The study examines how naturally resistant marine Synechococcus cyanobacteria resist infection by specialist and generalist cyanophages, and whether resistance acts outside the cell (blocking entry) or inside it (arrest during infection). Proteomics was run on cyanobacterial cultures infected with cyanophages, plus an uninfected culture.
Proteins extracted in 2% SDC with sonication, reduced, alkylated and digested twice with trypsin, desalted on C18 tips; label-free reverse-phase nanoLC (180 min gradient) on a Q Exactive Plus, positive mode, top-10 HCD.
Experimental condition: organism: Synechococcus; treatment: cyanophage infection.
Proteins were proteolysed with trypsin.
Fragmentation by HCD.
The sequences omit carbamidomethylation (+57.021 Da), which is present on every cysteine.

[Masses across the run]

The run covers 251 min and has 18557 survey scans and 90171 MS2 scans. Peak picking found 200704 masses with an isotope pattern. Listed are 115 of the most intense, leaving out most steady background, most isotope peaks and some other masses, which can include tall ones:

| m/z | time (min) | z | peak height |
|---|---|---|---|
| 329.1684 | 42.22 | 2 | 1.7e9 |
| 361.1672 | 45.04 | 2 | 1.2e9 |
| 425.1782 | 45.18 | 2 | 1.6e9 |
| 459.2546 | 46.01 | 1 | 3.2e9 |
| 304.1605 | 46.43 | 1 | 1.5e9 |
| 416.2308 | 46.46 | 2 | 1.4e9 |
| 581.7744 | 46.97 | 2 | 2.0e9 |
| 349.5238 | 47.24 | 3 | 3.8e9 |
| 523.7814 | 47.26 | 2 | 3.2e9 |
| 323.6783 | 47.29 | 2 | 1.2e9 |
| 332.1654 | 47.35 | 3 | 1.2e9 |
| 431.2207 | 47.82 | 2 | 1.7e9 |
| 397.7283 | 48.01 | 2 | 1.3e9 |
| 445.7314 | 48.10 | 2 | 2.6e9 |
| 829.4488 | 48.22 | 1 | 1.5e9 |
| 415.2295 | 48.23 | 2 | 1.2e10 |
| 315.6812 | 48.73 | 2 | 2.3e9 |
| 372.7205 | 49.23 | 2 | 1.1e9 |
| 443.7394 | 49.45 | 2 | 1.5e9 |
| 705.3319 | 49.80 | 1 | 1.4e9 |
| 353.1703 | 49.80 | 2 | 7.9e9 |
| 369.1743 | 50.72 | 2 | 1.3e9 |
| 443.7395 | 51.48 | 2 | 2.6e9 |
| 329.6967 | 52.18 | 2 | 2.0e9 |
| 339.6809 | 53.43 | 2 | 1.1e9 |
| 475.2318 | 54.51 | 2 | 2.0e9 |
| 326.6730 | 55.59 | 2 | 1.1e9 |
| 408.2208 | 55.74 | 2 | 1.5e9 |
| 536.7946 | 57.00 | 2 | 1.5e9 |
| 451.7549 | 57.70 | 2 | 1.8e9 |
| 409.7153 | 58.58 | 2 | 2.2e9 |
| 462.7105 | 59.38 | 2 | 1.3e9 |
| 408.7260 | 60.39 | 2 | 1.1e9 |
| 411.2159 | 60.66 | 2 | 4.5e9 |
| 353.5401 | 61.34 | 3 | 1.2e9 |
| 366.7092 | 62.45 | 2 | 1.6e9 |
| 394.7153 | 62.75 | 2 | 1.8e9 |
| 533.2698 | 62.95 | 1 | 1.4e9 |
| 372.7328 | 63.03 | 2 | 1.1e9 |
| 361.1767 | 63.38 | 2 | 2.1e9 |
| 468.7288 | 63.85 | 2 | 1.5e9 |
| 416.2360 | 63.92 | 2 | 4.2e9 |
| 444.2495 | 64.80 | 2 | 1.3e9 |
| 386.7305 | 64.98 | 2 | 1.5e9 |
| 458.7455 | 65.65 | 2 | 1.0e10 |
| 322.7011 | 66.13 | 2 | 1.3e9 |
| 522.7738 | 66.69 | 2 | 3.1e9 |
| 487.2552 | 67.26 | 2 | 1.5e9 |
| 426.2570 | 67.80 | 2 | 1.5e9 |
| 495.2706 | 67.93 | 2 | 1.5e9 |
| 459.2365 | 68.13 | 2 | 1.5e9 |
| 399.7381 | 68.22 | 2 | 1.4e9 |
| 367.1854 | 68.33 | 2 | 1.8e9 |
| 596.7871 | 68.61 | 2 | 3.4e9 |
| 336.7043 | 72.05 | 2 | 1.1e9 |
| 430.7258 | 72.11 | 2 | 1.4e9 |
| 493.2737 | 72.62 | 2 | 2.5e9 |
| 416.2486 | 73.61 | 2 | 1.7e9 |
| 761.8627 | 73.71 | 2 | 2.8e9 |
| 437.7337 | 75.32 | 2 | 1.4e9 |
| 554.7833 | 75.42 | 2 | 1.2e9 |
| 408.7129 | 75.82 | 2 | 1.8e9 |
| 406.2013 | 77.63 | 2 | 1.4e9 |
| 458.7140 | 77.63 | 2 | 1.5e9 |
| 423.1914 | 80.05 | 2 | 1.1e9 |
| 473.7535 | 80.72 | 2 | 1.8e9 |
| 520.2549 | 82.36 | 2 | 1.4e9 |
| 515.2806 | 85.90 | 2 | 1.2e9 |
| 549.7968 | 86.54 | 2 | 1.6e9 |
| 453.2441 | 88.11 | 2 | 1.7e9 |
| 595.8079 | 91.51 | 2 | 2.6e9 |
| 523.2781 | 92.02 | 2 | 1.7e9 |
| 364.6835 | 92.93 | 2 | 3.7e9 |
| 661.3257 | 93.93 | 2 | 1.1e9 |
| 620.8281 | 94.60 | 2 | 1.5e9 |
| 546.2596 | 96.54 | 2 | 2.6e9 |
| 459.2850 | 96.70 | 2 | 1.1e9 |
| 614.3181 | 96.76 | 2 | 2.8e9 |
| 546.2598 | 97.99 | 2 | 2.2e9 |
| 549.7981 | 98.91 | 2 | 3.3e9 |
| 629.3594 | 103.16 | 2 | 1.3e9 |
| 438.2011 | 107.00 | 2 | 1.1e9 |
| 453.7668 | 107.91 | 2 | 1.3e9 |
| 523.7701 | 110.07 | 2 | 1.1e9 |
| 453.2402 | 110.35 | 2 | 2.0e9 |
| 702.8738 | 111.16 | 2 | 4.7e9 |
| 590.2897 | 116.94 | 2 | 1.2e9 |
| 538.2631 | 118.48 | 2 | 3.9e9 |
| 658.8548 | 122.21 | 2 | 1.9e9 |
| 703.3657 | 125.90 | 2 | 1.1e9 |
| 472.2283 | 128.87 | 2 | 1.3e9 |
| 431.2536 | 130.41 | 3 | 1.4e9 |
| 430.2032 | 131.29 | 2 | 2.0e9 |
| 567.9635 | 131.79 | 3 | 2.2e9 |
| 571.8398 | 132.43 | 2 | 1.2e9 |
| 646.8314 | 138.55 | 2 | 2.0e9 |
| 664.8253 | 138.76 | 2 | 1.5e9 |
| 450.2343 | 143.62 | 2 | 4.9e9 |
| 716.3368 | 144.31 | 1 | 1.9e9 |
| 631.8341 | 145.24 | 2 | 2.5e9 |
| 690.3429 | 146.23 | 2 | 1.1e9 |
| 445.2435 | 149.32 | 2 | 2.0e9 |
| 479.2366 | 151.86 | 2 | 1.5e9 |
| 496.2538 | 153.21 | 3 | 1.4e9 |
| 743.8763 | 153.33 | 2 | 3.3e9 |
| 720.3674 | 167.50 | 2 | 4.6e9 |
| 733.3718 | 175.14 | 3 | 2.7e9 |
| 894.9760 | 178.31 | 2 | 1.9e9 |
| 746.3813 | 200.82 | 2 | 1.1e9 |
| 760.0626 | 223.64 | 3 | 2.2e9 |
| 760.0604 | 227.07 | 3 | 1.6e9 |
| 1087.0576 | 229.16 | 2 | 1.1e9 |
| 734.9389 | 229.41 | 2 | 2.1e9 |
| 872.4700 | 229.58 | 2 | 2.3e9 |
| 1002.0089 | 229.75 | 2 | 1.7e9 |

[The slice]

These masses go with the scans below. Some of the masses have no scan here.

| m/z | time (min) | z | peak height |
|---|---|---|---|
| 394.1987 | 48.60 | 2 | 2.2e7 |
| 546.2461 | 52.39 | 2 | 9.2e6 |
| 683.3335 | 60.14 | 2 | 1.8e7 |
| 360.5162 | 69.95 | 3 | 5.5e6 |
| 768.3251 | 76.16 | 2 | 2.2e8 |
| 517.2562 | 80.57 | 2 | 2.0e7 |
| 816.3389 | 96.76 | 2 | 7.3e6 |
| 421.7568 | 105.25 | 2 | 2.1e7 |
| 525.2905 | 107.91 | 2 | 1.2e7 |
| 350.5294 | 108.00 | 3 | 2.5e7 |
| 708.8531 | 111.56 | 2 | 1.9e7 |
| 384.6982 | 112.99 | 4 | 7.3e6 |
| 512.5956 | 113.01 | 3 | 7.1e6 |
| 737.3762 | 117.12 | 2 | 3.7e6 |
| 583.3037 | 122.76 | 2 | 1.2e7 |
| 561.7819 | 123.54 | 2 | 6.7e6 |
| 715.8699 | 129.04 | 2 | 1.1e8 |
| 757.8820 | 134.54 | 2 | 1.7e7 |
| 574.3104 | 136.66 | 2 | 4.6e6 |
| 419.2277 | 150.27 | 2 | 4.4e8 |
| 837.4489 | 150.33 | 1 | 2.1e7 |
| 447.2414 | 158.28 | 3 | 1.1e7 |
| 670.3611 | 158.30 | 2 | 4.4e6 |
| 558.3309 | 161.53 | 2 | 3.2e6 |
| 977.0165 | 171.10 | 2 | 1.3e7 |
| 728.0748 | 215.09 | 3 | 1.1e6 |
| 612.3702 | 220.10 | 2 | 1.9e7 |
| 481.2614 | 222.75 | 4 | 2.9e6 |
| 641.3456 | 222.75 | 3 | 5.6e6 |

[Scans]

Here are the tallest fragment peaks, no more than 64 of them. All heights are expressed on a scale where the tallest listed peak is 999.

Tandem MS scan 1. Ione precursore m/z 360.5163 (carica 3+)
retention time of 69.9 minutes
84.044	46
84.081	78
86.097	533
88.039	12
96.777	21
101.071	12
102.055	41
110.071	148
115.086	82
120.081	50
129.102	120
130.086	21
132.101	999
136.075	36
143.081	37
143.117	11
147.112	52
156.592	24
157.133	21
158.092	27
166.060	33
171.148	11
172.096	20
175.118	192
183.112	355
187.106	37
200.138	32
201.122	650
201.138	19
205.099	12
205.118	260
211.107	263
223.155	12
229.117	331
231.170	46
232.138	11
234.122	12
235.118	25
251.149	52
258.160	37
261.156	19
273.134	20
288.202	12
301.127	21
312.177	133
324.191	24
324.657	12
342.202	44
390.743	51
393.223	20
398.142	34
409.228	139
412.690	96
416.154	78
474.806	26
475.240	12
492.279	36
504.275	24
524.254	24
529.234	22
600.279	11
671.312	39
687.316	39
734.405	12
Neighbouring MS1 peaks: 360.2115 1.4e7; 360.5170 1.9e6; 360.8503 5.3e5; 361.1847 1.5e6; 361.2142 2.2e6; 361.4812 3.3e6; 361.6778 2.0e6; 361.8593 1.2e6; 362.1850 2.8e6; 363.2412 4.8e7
Potential peptides:
1. AAIHYDPHR (very strong, 99%)
Peak identities: y1 +R at 175.118; y2 +H at 312.177; y2++ at 156.592; y3 +P at 409.228; y3++ at 205.118; y4 +D at 524.254; y5 +Y at 687.316; y6++ +H at 412.690; b2 +AA at 143.081; b4 +IH at 393.223; b6 +YD at 671.312; y1-NH3 at 158.092; a2 at 115.086; int HYD at 416.154; int IHYD at 529.234; immonium L/I at 86.097; immonium D at 88.039; immonium H at 110.071; immonium Y at 136.075

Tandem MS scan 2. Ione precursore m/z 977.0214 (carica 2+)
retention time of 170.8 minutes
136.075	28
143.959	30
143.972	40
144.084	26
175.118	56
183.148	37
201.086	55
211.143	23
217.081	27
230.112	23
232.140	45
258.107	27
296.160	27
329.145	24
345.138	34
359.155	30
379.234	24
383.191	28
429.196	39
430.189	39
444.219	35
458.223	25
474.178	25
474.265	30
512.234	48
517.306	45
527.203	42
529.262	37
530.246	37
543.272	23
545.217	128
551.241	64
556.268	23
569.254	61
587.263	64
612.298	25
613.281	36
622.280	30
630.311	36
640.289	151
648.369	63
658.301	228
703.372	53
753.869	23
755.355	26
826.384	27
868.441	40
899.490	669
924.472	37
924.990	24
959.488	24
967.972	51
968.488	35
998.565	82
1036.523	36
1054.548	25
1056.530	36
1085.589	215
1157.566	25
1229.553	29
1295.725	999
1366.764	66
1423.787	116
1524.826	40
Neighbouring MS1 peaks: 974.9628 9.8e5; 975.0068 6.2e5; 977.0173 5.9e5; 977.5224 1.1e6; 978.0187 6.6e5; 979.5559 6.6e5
Potential peptides:
1. EALDTGSPIAVPVGEATLGR (strong, 90%)
Peak identities: y1 +R at 175.118; y2 +G at 232.140; y5 +ATL at 517.306; y7 +GE at 703.372; y9 +PV at 899.490; y10 +V at 998.565; y14 at 1366.764; y15 +G at 1423.787; y16 +T at 1524.826; b2 +EA at 201.086; b4 +LD at 429.196; b5 +T at 530.246; b6 +G at 587.263; b11 at 1054.548; b3-H2O at 296.160; b5-H2O at 512.234; b6-H2O at 569.254; b11-H2O at 1036.523; precursor-NH3++ at 968.488; int GEA at 258.107; int GEAT at 359.155; int PVGE at 383.191

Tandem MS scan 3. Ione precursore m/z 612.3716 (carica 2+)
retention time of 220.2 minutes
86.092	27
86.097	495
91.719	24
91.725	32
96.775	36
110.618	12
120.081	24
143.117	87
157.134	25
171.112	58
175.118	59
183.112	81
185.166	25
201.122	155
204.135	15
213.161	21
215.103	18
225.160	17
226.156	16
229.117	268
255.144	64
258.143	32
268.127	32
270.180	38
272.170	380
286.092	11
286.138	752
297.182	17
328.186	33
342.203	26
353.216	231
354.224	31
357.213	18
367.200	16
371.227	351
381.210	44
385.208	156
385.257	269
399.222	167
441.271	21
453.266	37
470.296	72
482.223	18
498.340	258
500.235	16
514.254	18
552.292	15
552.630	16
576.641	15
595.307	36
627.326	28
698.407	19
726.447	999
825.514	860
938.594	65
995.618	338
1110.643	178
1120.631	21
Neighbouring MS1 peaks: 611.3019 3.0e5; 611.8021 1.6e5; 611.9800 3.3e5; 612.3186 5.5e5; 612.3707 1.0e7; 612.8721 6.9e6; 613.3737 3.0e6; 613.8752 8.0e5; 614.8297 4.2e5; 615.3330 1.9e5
Potential peptides:
1. LDGLVDLIIPR (weak, 50%)
2. LDGIVDLIIPR (weak, 50%)
Leucine and isoleucine cannot be told apart here.
Peak identities under the best match: y1 +R at 175.118; y2 +P at 272.170; y3 +I at 385.257; y4 +I at 498.340; y6 +DL at 726.447; y7 +V at 825.514; y8 +L at 938.594; y9 +G at 995.618; y10 +D at 1110.643; b2 +LD at 229.117; b3 +G at 286.138; b4 +L at 399.222; y2-NH3 at 255.144; b3-H2O at 268.127; b4-H2O at 381.210; b6-H2O at 595.307; a2 at 201.122; a3 at 258.143; a4 at 371.227; int GL-CO at 143.117; int GL at 171.112; int LV-CO at 185.166; int LV at 213.161; int VD at 215.103; int GLV at 270.180; int LVD at 328.186; int DLI at 342.203; int DGLV at 385.208; int LVDL at 441.271; immonium L/I at 86.097

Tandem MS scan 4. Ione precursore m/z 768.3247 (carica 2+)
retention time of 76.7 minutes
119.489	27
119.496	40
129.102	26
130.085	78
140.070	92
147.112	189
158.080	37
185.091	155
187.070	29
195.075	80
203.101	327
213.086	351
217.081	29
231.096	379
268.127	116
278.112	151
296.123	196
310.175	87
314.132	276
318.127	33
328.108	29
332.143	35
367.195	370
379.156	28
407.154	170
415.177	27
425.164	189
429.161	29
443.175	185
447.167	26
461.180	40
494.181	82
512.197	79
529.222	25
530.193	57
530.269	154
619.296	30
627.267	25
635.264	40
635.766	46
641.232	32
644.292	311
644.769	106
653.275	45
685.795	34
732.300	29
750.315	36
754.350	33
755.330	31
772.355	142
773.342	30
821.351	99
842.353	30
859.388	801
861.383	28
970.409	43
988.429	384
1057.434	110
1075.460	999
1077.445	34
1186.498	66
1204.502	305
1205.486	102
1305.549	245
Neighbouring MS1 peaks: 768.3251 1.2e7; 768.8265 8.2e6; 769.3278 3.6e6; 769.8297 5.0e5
Potential peptides:
1. ETTESESQNYGYK (very strong, 99%)
Peak identities: y1 +K at 147.112; y2 +Y at 310.175; y3 +G at 367.195; y5 +NY at 644.292; y6 +Q at 772.355; y7 +S at 859.388; y8 +E at 988.429; y9 +S at 1075.460; y10 +E at 1204.502; y11 +T at 1305.549; y11++ at 653.275; b2 +ET at 231.096; b3 +T at 332.143; b4 +E at 461.180; y1-H2O at 129.102; y1-NH3 at 130.085; y5-NH3 at 627.267; y6-NH3 at 755.330; y7-NH3 at 842.353; y8-H2O at 970.409; y9-H2O++ at 529.222; y10-H2O at 1186.498; y11-NH3++ at 644.769; b2-H2O at 213.086; b3-H2O at 314.132; b4-H2O at 443.175; a2 at 203.101; int ES at 217.081; int NY at 278.112; int TES at 318.127; int TESE at 447.167

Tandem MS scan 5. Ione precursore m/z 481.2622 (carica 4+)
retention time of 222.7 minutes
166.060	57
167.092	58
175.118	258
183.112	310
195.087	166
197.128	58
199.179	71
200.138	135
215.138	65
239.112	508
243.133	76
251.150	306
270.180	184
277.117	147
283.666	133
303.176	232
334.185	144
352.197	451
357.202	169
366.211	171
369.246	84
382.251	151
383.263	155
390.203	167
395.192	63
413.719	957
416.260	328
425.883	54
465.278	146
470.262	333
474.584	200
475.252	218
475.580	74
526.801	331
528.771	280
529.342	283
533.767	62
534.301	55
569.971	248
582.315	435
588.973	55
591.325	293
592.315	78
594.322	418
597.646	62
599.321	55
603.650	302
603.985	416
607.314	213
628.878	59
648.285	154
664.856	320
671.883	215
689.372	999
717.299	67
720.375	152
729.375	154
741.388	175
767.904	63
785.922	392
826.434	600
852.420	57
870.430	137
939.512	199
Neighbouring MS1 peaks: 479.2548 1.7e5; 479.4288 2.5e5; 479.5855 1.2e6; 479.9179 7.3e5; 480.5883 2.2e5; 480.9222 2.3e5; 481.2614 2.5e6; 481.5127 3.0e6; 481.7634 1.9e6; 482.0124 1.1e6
Potential peptides:
1. LTHLEFELLHCLLQR (very strong, 99%)
Peak identities: y1 +R at 175.118; y2 +Q at 303.176; y3 +L at 416.260; y4 +L at 529.342; y5 +C at 689.372; y6 +H at 826.434; y6++ at 413.719; y7 +L at 939.512; y7++ at 470.262; y8++ +L at 526.801; y9++ +E at 591.325; y10++ +F at 664.856; y11++ +E at 729.375; y12++ +L at 785.922; y13+++ +H at 569.971; y14+++ +T at 603.650; b2 +LT at 215.138; b3 +H at 352.197; b4 +L at 465.278; b5 +E at 594.322; b6 +F at 741.388; b7 +E at 870.430; y9-H2O++ at 582.315; y11-H2O++ at 720.375; b2-H2O at 197.128; b3-H2O at 334.185; b7-H2O at 852.420; int TH at 239.112; int LE at 243.133; int HL at 251.150; int EF at 277.117; int LEF at 390.203; y14+++ isotope at 603.985

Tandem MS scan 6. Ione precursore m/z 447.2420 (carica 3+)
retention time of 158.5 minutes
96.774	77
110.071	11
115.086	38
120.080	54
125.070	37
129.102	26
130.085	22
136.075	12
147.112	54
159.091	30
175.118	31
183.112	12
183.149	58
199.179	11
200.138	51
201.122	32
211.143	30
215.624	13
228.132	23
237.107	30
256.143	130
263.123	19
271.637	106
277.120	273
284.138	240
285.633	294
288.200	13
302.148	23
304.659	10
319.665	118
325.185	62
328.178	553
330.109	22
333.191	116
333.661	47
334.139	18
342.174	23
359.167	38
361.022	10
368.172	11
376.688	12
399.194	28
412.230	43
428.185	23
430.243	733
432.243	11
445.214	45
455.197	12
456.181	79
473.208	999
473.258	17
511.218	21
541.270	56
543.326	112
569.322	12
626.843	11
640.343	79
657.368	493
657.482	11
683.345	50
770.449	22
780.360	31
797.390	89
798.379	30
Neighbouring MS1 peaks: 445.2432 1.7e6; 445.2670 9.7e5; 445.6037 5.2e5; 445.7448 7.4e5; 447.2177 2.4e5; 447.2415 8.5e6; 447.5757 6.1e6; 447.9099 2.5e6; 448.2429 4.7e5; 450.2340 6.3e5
Potential peptides:
1. SDRNPLNLPWK (very strong, 99%)
Peak identities: y1 +K at 147.112; y2 +W at 333.191; y3 +P at 430.243; y3++ at 215.624; y4 +L at 543.326; y5 +N at 657.368; y6 +L at 770.449; y9++ +RNP at 569.322; y10++ +D at 626.843; b3 +SDR at 359.167; b4 +N at 473.208; b4++ at 237.107; b5++ +P at 285.633; b6 +L at 683.345; b6++ at 342.174; b7 +N at 797.390; b7++ at 399.194; y1-H2O at 129.102; y1-NH3 at 130.085; y3-H2O at 412.230; y5-NH3 at 640.343; b4-H2O at 455.197; b4-NH3 at 456.181; b5-NH3++ at 277.120; b6-NH3++ at 333.661; b7-NH3 at 780.360; a4 at 445.214; int PL-CO at 183.149; int LN-CO at 200.138; int PL at 211.143; int LN at 228.132; int PW-CO at 256.143; int PW at 284.138; int NPL at 325.185; immonium W at 159.091

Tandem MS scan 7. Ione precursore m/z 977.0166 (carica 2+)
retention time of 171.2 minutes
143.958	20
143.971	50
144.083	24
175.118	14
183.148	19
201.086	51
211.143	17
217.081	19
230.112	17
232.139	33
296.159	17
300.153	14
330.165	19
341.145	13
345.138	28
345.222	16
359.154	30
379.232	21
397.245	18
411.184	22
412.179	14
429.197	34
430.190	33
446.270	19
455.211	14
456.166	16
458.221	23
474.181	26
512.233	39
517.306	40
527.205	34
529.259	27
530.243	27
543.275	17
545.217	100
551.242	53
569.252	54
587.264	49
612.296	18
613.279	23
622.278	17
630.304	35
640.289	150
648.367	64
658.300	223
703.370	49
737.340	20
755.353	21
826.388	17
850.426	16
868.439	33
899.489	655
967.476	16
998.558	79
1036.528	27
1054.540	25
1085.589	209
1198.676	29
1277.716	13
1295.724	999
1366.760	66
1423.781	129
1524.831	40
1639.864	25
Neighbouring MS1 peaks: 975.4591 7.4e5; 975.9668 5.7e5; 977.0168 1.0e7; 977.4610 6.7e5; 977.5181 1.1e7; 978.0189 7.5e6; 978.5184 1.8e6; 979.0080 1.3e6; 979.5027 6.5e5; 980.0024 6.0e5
Same precursor as scan 2 and at about the same time. Recurring here: scan 2's y2, y5, y7, y9, y10, y14, y15 and y16.
Potential peptides:
1. EALDTGSPIAVPVGEATLGR (very strong, 99%)
Peak identities: y1 +R at 175.118; y2 +G at 232.139; y3 +L at 345.222; y4 +T at 446.270; y5 +A at 517.306; y7 +GE at 703.370; y9 +PV at 899.489; y10 +V at 998.558; y14 at 1366.760; y15 +G at 1423.781; y16 +T at 1524.831; y17 +D at 1639.864; b2 +EA at 201.086; b4 +LD at 429.197; b5 +T at 530.243; b6 +G at 587.264; b11 at 1054.540; b3-H2O at 296.159; b4-H2O at 411.184; b5-H2O at 512.233; b6-H2O at 569.252; b11-H2O at 1036.528; int ALD at 300.153; int LDT at 330.165; int GEAT at 359.154

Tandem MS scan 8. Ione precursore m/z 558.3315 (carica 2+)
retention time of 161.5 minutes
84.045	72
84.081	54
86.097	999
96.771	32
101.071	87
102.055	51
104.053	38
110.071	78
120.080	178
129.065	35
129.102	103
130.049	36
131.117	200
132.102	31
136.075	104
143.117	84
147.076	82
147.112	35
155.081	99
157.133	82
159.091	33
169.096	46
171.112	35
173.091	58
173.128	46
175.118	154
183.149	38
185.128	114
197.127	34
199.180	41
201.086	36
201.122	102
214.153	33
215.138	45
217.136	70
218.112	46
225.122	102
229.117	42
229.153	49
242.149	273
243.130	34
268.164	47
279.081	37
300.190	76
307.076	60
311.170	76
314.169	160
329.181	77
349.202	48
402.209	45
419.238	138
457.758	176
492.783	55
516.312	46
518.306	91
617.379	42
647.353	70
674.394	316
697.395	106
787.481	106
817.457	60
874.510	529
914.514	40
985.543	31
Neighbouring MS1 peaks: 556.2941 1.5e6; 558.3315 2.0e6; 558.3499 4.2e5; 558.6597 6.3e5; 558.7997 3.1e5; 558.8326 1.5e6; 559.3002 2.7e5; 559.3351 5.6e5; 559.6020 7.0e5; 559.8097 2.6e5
Potential peptides: unknown

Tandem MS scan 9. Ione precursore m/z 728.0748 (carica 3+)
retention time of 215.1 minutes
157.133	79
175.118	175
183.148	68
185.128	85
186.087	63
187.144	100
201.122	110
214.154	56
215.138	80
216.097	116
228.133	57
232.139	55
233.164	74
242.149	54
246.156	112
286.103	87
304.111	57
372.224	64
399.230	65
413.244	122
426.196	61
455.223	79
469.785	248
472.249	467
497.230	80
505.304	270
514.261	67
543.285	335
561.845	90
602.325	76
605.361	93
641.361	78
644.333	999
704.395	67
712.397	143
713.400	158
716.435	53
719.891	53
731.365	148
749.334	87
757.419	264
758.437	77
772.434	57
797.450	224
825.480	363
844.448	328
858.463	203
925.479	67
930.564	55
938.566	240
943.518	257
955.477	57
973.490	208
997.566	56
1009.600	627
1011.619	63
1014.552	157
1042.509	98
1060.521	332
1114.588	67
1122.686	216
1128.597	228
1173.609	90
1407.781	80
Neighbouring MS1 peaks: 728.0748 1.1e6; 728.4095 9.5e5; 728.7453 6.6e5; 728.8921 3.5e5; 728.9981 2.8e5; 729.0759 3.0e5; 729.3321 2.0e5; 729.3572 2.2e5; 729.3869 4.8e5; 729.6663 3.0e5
Potential peptides: no peptide assigned

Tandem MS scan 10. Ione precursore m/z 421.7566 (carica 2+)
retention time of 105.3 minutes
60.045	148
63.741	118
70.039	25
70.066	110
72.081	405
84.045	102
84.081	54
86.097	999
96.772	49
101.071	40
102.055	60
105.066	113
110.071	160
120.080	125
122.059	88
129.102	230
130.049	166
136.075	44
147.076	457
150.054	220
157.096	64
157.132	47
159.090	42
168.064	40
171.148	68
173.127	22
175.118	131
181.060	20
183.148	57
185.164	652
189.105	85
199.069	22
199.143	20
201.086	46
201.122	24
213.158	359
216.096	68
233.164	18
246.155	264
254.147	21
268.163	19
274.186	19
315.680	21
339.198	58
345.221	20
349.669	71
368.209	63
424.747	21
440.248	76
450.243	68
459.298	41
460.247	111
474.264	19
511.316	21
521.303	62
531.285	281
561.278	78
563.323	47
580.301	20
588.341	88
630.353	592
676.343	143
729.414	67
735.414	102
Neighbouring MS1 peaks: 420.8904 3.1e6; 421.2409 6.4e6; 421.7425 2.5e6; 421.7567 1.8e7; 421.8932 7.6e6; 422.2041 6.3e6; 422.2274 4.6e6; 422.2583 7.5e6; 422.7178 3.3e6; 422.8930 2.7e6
Potential peptides:
1. IVVGIDAR (very strong, 98%)
Peak identities: y1 +R at 175.118; y2 +A at 246.155; y4 +ID at 474.264; y5 +G at 531.285; y6 +V at 630.353; y6++ at 315.680; y7 +V at 729.414; b2 +IV at 213.158; a2 at 185.164; int VG-CO at 129.102; int VG at 157.096; int VV-CO at 171.148; int VV at 199.143; immonium V at 72.081; immonium L/I at 86.097

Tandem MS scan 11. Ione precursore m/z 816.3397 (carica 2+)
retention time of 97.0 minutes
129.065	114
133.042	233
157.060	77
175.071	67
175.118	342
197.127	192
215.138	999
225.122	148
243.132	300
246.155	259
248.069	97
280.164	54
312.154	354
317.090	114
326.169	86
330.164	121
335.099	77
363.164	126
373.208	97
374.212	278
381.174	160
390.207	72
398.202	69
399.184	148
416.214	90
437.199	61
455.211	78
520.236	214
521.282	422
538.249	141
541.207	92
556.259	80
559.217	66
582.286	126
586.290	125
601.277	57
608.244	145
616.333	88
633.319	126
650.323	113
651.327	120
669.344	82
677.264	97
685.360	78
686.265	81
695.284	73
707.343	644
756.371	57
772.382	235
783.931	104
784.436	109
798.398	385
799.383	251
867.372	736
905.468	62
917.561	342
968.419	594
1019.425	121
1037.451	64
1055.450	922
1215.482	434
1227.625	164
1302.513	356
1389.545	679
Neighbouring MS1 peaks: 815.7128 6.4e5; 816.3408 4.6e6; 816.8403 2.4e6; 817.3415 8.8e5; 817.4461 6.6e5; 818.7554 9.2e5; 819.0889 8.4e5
Potential peptides: not identified

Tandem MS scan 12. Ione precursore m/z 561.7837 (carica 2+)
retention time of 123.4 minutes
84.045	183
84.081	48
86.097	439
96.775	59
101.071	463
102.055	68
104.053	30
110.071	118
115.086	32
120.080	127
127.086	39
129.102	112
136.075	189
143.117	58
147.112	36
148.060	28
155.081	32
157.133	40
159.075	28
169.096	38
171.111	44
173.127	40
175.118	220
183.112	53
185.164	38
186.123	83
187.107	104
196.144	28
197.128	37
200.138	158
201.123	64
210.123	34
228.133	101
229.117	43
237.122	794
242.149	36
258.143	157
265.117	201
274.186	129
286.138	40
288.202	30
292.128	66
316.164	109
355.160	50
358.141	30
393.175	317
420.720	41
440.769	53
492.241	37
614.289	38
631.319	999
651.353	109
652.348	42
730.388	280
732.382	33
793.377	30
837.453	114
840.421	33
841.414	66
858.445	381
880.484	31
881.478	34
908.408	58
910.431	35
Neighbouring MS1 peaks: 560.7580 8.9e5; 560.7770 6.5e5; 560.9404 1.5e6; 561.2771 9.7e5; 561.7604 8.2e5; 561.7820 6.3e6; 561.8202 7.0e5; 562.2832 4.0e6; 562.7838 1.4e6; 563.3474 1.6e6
Potential peptides:
1. TYQVPMEVR (very strong, 99%)
Peak identities: y1 +R at 175.118; y2 +V at 274.186; y5 +PME at 631.319; y5++ at 316.164; y6 +V at 730.388; y7 +Q at 858.445; b2 +TY at 265.117; b3 +Q at 393.175; b4 +V at 492.241; y5-NH3 at 614.289; y7-NH3 at 841.414; y7-H2O++ at 420.720; a2 at 237.122; int VP at 197.128; int QV-CO at 200.138; int EV-CO at 201.123; int QV at 228.133; int EV at 229.117; int YQ at 292.128; int PME at 358.141; immonium E-H2O at 84.045; immonium Q at 101.071; immonium E at 102.055; immonium M at 104.053; immonium Y at 136.075

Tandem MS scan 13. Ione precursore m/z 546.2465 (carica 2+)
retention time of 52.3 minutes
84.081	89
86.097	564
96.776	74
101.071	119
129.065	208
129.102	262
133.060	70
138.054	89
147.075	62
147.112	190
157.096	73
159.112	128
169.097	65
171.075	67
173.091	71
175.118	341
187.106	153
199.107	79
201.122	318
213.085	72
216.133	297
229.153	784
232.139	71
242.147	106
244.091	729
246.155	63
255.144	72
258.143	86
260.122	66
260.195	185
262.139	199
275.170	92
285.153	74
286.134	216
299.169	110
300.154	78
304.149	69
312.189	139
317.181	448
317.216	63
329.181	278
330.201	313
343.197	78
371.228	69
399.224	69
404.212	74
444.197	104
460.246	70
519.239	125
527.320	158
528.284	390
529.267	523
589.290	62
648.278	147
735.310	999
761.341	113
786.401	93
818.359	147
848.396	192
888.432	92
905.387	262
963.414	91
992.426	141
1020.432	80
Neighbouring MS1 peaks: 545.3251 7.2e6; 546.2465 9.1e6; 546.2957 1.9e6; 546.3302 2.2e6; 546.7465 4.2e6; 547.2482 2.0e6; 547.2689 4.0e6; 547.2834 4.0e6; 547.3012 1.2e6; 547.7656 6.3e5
Potential peptides:
1. VSSGGDEEVGR (strong, 90%)
Peak identities: y1 +R at 175.118; y2 +G at 232.139; y4 +EV at 460.246; y5 +E at 589.290; y7 +GD at 761.341; y8 +G at 818.359; y9 +S at 905.387; y10 +S at 992.426; b2 +VS at 187.106; y9-H2O++ at 444.197; b2-H2O at 169.097; a2 at 159.112

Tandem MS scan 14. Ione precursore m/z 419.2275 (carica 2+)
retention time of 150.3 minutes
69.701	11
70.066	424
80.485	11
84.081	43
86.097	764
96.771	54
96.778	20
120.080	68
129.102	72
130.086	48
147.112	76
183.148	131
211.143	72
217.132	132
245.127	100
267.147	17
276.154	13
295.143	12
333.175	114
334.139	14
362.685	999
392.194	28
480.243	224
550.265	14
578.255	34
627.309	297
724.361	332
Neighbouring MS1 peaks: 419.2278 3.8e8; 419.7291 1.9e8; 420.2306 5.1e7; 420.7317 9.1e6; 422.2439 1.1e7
Potential peptides:
1. LPFFGEK (very strong, 99%)
Peak identities: y1 +K at 147.112; y2 +E at 276.154; y3 +G at 333.175; y4 +F at 480.243; y5 +F at 627.309; y6 +P at 724.361; y6++ at 362.685; b2 +LP at 211.143; y1-H2O at 129.102; y1-NH3 at 130.086; a2 at 183.148; int PF-CO at 217.132; int PF at 245.127; int FF-CO at 267.147; int FF at 295.143; int FGE at 334.139; int PFF at 392.194; int PFFGE at 578.255; immonium P at 70.066; immonium K-NH3 at 84.081; immonium L/I at 86.097; immonium F at 120.080

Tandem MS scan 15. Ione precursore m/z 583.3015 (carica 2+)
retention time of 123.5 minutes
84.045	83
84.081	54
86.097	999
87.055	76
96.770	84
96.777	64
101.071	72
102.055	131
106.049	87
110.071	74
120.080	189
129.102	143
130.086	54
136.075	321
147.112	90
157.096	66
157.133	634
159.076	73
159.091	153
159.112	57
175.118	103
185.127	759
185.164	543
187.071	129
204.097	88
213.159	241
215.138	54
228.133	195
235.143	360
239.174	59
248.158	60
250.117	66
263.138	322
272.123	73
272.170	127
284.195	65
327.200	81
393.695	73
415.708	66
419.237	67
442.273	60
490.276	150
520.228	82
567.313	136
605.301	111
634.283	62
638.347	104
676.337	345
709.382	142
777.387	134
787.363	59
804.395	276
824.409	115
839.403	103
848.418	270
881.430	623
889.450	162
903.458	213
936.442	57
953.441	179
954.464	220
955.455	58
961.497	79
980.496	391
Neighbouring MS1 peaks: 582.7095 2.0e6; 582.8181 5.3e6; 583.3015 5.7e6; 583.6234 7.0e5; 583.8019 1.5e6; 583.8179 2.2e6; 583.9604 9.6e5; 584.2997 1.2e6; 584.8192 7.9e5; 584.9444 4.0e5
Potential peptides:
1. VLNYSM[Oxidation]GLPR (very strong, 99%)
Peak identities: y1 +R at 175.118; y2 +P at 272.170; y4 +GL at 442.273; y6 +SM[Oxidation] at 676.337; y7 +Y at 839.403; y8 +N at 953.441; b2 +VL at 213.159; b3 +N at 327.200; y8-CH4SO at 889.450; a2 at 185.164; immonium L/I at 86.097; immonium N at 87.055; immonium Y at 136.075

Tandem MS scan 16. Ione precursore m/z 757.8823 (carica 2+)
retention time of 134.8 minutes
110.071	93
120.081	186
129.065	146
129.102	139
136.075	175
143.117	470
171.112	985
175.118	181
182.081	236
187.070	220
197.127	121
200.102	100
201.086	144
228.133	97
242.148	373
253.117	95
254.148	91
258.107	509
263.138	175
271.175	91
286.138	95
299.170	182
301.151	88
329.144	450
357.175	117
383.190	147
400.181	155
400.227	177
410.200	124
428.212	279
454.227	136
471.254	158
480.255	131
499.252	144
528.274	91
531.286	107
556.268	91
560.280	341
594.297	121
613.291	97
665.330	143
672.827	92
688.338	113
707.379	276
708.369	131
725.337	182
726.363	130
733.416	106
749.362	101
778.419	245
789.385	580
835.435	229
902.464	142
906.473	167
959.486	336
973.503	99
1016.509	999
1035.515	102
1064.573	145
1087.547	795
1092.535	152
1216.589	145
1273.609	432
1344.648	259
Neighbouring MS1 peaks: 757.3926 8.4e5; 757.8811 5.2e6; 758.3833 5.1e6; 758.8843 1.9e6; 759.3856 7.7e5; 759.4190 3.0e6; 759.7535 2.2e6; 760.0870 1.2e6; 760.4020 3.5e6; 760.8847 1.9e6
Potential peptides:
1. VAAGEAGGITQHIGAY (very strong, 99%)
Peak identities: y1 +Y at 182.081; y2 +A at 253.117; y5 +HIG at 560.280; y6 +Q at 688.338; y7 +T at 789.385; y8 +I at 902.464; y9 +G at 959.486; y10 +G at 1016.509; y11 +A at 1087.547; y12 +E at 1216.589; y13 +G at 1273.609; y14 +A at 1344.648; y14++ at 672.827; b2 +VA at 171.112; b3 +A at 242.148; b4 +G at 299.170; b5 +E at 428.212; b6 +A at 499.252; b7 +G at 556.268; b8 +G at 613.291; b12 at 1092.535; b5-H2O at 410.200; b9-H2O at 708.369; a2 at 143.117; a4 at 271.175; a6 at 471.254; a7 at 528.274; precursor-NH3++ at 749.362; int AG at 129.065; int GE at 187.070; int AAG at 200.102; int EA at 201.086; int GGI at 228.133; int AGE at 258.107; int AAGE at 329.144; int ITQH at 480.255; immonium H at 110.071; immonium Y at 136.075

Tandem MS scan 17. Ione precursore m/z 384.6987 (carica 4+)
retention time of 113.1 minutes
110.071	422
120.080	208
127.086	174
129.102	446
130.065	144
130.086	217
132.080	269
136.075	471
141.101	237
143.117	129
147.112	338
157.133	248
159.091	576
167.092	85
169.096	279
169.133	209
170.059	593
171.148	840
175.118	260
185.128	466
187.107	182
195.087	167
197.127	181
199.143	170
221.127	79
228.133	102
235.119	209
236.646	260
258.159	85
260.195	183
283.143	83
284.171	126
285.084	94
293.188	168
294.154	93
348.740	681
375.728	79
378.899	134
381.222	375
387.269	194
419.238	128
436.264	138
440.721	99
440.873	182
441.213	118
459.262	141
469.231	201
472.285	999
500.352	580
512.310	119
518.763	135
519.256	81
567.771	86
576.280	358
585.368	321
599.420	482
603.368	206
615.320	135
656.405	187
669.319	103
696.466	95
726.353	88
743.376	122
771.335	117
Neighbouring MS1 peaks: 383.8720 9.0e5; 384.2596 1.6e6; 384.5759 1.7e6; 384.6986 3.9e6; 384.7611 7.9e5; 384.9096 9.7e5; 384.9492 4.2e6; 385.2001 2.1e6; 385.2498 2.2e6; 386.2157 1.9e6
Potential peptides:
1. VVWDVGHQAYPHK (very strong, 99%)
Peak identities: y1 +K at 147.112; y2 +H at 284.171; y3 +P at 381.222; y5 +AY at 615.320; y6 +Q at 743.376; y7++ +H at 440.721; y7+++ at 294.154; y8++ +G at 469.231; y9++ +V at 518.763; y10++ +D at 576.280; y11++ +W at 669.319; b2 +VV at 199.143; y1-H2O at 129.102; y1-NH3 at 130.086; y6-NH3 at 726.353; y10-NH3++ at 567.771; a2 at 171.148; immonium H at 110.071; immonium Y at 136.075; immonium W at 159.091

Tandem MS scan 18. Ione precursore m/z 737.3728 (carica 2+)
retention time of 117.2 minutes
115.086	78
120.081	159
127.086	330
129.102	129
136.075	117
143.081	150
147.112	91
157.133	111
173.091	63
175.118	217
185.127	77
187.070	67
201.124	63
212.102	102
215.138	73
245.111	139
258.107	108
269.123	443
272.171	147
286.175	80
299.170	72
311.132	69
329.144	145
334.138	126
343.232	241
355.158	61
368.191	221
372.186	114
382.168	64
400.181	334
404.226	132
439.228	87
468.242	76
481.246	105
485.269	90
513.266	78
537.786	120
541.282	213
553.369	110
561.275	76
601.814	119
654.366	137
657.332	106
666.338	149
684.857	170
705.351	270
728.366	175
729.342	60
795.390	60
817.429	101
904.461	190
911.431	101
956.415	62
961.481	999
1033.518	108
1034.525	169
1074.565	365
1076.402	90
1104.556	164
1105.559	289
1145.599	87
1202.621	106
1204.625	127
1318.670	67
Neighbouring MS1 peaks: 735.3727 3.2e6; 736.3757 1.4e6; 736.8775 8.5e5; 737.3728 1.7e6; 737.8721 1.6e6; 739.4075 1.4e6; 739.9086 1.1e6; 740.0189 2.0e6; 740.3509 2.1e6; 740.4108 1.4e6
Potential peptides:
1. AAEGAIGSYIHTGAR (very strong, 99%)
Peak identities: y1 +R at 175.118; y4 +TGA at 404.226; y5 +H at 541.282; y6 +I at 654.366; y7 +Y at 817.429; y8 +S at 904.461; y9 +G at 961.481; y9++ at 481.246; y10 +I at 1074.565; y10++ at 537.786; y11 +A at 1145.599; y12 +G at 1202.621; y12++ at 601.814; y13++ +E at 666.338; b2 +AA at 143.081; b4 +EG at 329.144; b5 +A at 400.181; b6 +I at 513.266; b4-H2O at 311.132; b5-H2O at 382.168; a2 at 115.086; a5 at 372.186; a6 at 485.269; precursor-H2O++ at 728.366; int AI-CO at 157.133; int AI at 185.127; int EG at 187.070; int AEG at 258.107; int GAIG at 299.170; immonium Y at 136.075

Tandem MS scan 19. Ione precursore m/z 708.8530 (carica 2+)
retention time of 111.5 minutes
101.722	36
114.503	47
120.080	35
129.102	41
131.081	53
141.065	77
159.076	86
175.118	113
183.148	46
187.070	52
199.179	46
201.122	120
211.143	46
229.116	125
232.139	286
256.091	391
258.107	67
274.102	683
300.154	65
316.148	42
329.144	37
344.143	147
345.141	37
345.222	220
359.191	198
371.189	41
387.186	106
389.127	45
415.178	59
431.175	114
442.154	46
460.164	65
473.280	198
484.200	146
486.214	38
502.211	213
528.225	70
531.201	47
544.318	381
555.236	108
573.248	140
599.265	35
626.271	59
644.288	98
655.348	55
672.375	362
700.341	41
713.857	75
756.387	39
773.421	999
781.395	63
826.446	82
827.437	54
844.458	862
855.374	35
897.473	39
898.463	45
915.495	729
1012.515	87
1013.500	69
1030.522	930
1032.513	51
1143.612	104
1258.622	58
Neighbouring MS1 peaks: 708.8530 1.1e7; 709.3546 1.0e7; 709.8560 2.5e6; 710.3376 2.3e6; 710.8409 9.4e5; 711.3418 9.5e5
Potential peptides:
1. ASDLDAATQAQLGR (very strong, 99%)
Peak identities: y1 +R at 175.118; y2 +G at 232.139; y3 +L at 345.222; y4 +Q at 473.280; y5 +A at 544.318; y6 +Q at 672.375; y7 +T at 773.421; y8 +A at 844.458; y9 +A at 915.495; y10 +D at 1030.522; y11 +L at 1143.612; y12 +D at 1258.622; b2 +AS at 159.076; b3 +D at 274.102; b4 +L at 387.186; b5 +D at 502.211; b6 +A at 573.248; b7 +A at 644.288; y6-NH3 at 655.348; y8-H2O at 826.446; y8-NH3 at 827.437; y9-NH3 at 898.463; y10-H2O at 1012.515; y10-NH3 at 1013.500; b2-H2O at 141.065; b3-H2O at 256.091; b5-H2O at 484.200; b6-H2O at 555.236; b7-H2O at 626.271; b9-H2O at 855.374; a2 at 131.081; a4 at 359.191; precursor-NH3++ at 700.341; int DA at 187.070; int DL-CO at 201.122; int DL at 229.116; int DAA at 258.107; int LDA at 300.154; int SDL at 316.148; int DLD at 344.143; int LDAA at 371.189; int DLDA at 415.178; int SDLD at 431.175

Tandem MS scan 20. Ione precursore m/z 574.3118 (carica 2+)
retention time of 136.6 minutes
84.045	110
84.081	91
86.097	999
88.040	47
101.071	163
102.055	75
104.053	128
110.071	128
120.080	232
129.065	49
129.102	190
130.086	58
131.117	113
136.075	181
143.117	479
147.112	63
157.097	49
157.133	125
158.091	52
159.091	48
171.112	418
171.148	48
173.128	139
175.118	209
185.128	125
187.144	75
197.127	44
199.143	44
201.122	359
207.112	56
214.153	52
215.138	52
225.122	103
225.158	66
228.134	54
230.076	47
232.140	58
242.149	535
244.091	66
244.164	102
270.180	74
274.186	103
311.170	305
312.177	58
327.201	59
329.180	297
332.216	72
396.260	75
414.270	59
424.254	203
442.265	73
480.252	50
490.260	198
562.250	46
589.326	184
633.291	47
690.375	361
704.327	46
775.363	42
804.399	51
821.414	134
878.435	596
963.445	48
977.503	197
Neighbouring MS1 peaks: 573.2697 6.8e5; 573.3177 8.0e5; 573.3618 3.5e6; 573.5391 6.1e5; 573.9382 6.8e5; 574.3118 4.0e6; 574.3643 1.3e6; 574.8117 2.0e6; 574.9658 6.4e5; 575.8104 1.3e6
Potential peptides:
1. GIVGMTVSEVR (very strong, 99%)
Peak identities: y1 +R at 175.118; y2 +V at 274.186; y4 +SE at 490.260; y5 +V at 589.326; y6 +T at 690.375; y7 +M at 821.414; y8 +G at 878.435; y9 +V at 977.503; b2 +GI at 171.112; b3 +V at 270.180; b4 +G at 327.201; y1-NH3 at 158.091; y9-H2O++ at 480.252; a2 at 143.117; int VG-CO at 129.102; int VG at 157.097; int TV-CO at 173.128; int TV at 201.122; immonium E-H2O at 84.045; immonium L/I at 86.097; immonium E at 102.055; immonium M at 104.053

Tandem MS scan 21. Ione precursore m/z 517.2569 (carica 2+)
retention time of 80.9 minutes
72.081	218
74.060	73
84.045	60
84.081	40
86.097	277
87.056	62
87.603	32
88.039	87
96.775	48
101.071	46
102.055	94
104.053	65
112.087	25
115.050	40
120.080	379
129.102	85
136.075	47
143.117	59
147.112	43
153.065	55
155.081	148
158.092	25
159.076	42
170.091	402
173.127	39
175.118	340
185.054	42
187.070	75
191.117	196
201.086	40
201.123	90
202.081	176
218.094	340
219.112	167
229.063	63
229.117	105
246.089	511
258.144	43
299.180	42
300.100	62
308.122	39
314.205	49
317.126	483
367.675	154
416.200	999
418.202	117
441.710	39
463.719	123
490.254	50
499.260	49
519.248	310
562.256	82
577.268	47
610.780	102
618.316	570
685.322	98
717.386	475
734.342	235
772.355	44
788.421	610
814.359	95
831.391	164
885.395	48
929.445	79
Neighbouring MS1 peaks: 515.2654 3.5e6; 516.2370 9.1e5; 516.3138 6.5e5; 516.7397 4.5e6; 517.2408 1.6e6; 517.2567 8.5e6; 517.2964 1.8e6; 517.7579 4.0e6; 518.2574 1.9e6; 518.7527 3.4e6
Potential peptides:
1. NMAVVTGADR (very strong, 99%)
Peak identities: y1 +R at 175.118; y4 +GAD at 418.202; y5 +T at 519.248; y6 +V at 618.316; y7 +V at 717.386; y8 +A at 788.421; b2 +NM at 246.089; b3 +A at 317.126; y1-NH3 at 158.092; b2-NH3 at 229.063; b3-NH3 at 300.100; a1 at 87.056; a2 at 218.094; int TG at 159.076; int VT-CO at 173.127; int AD at 187.070; int VT at 201.123; int VTG at 258.144; immonium V at 72.081; immonium T at 74.060; immonium D at 88.039; immonium M at 104.053; immonium R-NH3 at 112.087

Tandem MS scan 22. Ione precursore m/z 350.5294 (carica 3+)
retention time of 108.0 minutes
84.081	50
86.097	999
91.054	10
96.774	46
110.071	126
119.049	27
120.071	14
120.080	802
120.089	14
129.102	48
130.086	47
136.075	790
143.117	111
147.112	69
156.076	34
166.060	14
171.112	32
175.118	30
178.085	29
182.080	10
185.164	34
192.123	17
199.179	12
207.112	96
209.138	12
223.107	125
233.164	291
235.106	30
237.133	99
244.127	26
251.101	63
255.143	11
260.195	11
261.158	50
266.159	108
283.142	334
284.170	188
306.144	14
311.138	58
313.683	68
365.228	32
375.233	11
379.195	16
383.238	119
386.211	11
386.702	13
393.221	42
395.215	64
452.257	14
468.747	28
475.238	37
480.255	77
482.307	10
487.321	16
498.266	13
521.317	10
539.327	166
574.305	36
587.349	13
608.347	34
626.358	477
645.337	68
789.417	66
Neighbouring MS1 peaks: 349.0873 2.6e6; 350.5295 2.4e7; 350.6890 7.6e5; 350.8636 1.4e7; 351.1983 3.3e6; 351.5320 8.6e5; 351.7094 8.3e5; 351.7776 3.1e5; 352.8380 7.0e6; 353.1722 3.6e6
Potential peptides:
1. LFYSGVVHK (very strong, 99%)
Peak identities: y1 +K at 147.112; y2 +H at 284.170; y3 +V at 383.238; y3++ at 192.123; y4 +V at 482.307; y5 +G at 539.327; y6 +S at 626.358; y6++ at 313.683; y7 +Y at 789.417; y7++ at 395.215; y8++ +F at 468.747; b2 +LF at 261.158; y1-H2O at 129.102; y1-NH3 at 130.086; y2-H2O at 266.159; y3-H2O at 365.228; y6-H2O at 608.347; y7-H2O++ at 386.211; y7-NH3++ at 386.702; a2 at 233.164; int VH-CO at 209.138; int YS-CO at 223.107; int VH at 237.133; int SGV at 244.127; int YS at 251.101; int FY-CO at 283.142; int FY at 311.138; int GVVH at 393.221; immonium K-NH3 at 84.081; immonium L/I at 86.097; immonium H at 110.071; immonium F at 120.080; immonium Y at 136.075

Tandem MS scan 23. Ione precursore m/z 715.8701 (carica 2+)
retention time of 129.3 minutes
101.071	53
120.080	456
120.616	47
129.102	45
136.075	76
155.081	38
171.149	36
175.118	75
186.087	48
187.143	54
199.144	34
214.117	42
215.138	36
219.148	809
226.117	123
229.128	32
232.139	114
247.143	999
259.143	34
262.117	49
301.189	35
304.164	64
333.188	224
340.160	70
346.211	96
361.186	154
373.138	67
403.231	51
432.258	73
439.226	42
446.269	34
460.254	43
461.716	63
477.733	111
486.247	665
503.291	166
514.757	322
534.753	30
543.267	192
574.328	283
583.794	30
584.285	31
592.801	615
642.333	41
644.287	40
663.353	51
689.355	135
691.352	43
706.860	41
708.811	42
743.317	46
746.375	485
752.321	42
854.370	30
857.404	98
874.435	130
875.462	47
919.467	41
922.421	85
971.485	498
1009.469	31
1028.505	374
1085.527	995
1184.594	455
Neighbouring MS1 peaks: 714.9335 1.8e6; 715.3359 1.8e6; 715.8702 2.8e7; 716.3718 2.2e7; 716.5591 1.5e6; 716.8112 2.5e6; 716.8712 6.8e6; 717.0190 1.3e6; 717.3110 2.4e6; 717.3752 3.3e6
Potential peptides:
1. FVVGGPQGDAGLTGR (very strong, 99%)
Peak identities: y1 +R at 175.118; y2 +G at 232.139; y3 +T at 333.188; y4 +L at 446.269; y5 +G at 503.291; y6 +A at 574.328; y7 +D at 689.355; y8 +G at 746.375; y9 +Q at 874.435; y10 +P at 971.485; y10++ at 486.247; y11 +G at 1028.505; y11++ at 514.757; y12 +G at 1085.527; y12++ at 543.267; y13 +V at 1184.594; y13++ at 592.801; y14++ +V at 642.333; b2 +FV at 247.143; b3 +V at 346.211; b4 +G at 403.231; b5 +G at 460.254; b9 at 857.404; y10-NH3++ at 477.733; y12-NH3++ at 534.753; y13-H2O++ at 583.794; y13-NH3++ at 584.285; a2 at 219.148; a5 at 432.258; precursor-H2O++ at 706.860; int GP at 155.081; int VV-CO at 171.149; int QG at 186.087; int LT-CO at 187.143; int VV at 199.144; int VGG at 214.117; int LT at 215.138; int PQ at 226.117; int GGPQ at 340.160; immonium Q at 101.071; immonium F at 120.080

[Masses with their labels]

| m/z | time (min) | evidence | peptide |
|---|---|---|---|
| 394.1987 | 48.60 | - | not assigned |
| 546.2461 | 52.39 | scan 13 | VSSGGDEEVGR |
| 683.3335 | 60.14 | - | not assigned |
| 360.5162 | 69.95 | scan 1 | AAIHYDPHR |
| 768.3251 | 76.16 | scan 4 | ETTESESQNYGYK |
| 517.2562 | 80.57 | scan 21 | NMAVVTGADR |
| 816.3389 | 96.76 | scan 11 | not assigned |
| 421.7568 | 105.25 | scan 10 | IVVGIDAR |
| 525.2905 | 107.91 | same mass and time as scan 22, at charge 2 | LFYSGVVHK |
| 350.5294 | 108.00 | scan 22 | LFYSGVVHK |
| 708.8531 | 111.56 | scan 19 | ASDLDAATQAQLGR |
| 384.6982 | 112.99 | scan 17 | VVWDVGHQAYPHK |
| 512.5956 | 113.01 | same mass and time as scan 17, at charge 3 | VVWDVGHQAYPHK |
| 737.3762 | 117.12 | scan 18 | AAEGAIGSYIHTGAR |
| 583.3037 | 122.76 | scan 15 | VLNYSM[Oxidation]GLPR |
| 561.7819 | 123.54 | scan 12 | TYQVPMEVR |
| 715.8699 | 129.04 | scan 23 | FVVGGPQGDAGLTGR |
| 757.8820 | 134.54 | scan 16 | VAAGEAGGITQHIGAY |
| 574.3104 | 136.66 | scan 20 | GIVGMTVSEVR |
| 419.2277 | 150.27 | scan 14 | LPFFGEK |
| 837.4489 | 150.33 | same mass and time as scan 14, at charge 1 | LPFFGEK |
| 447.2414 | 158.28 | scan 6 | SDRNPLNLPWK |
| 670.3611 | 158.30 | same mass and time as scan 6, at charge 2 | SDRNPLNLPWK |
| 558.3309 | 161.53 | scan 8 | not assigned |
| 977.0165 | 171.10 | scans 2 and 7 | EALDTGSPIAVPVGEATLGR |
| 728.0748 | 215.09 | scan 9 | not assigned |
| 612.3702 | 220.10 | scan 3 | LDGLVDLIIPR (I or L uncertain) |
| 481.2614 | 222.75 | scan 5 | LTHLEFELLHCLLQR |
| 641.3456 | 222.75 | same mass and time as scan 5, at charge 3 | LTHLEFELLHCLLQR |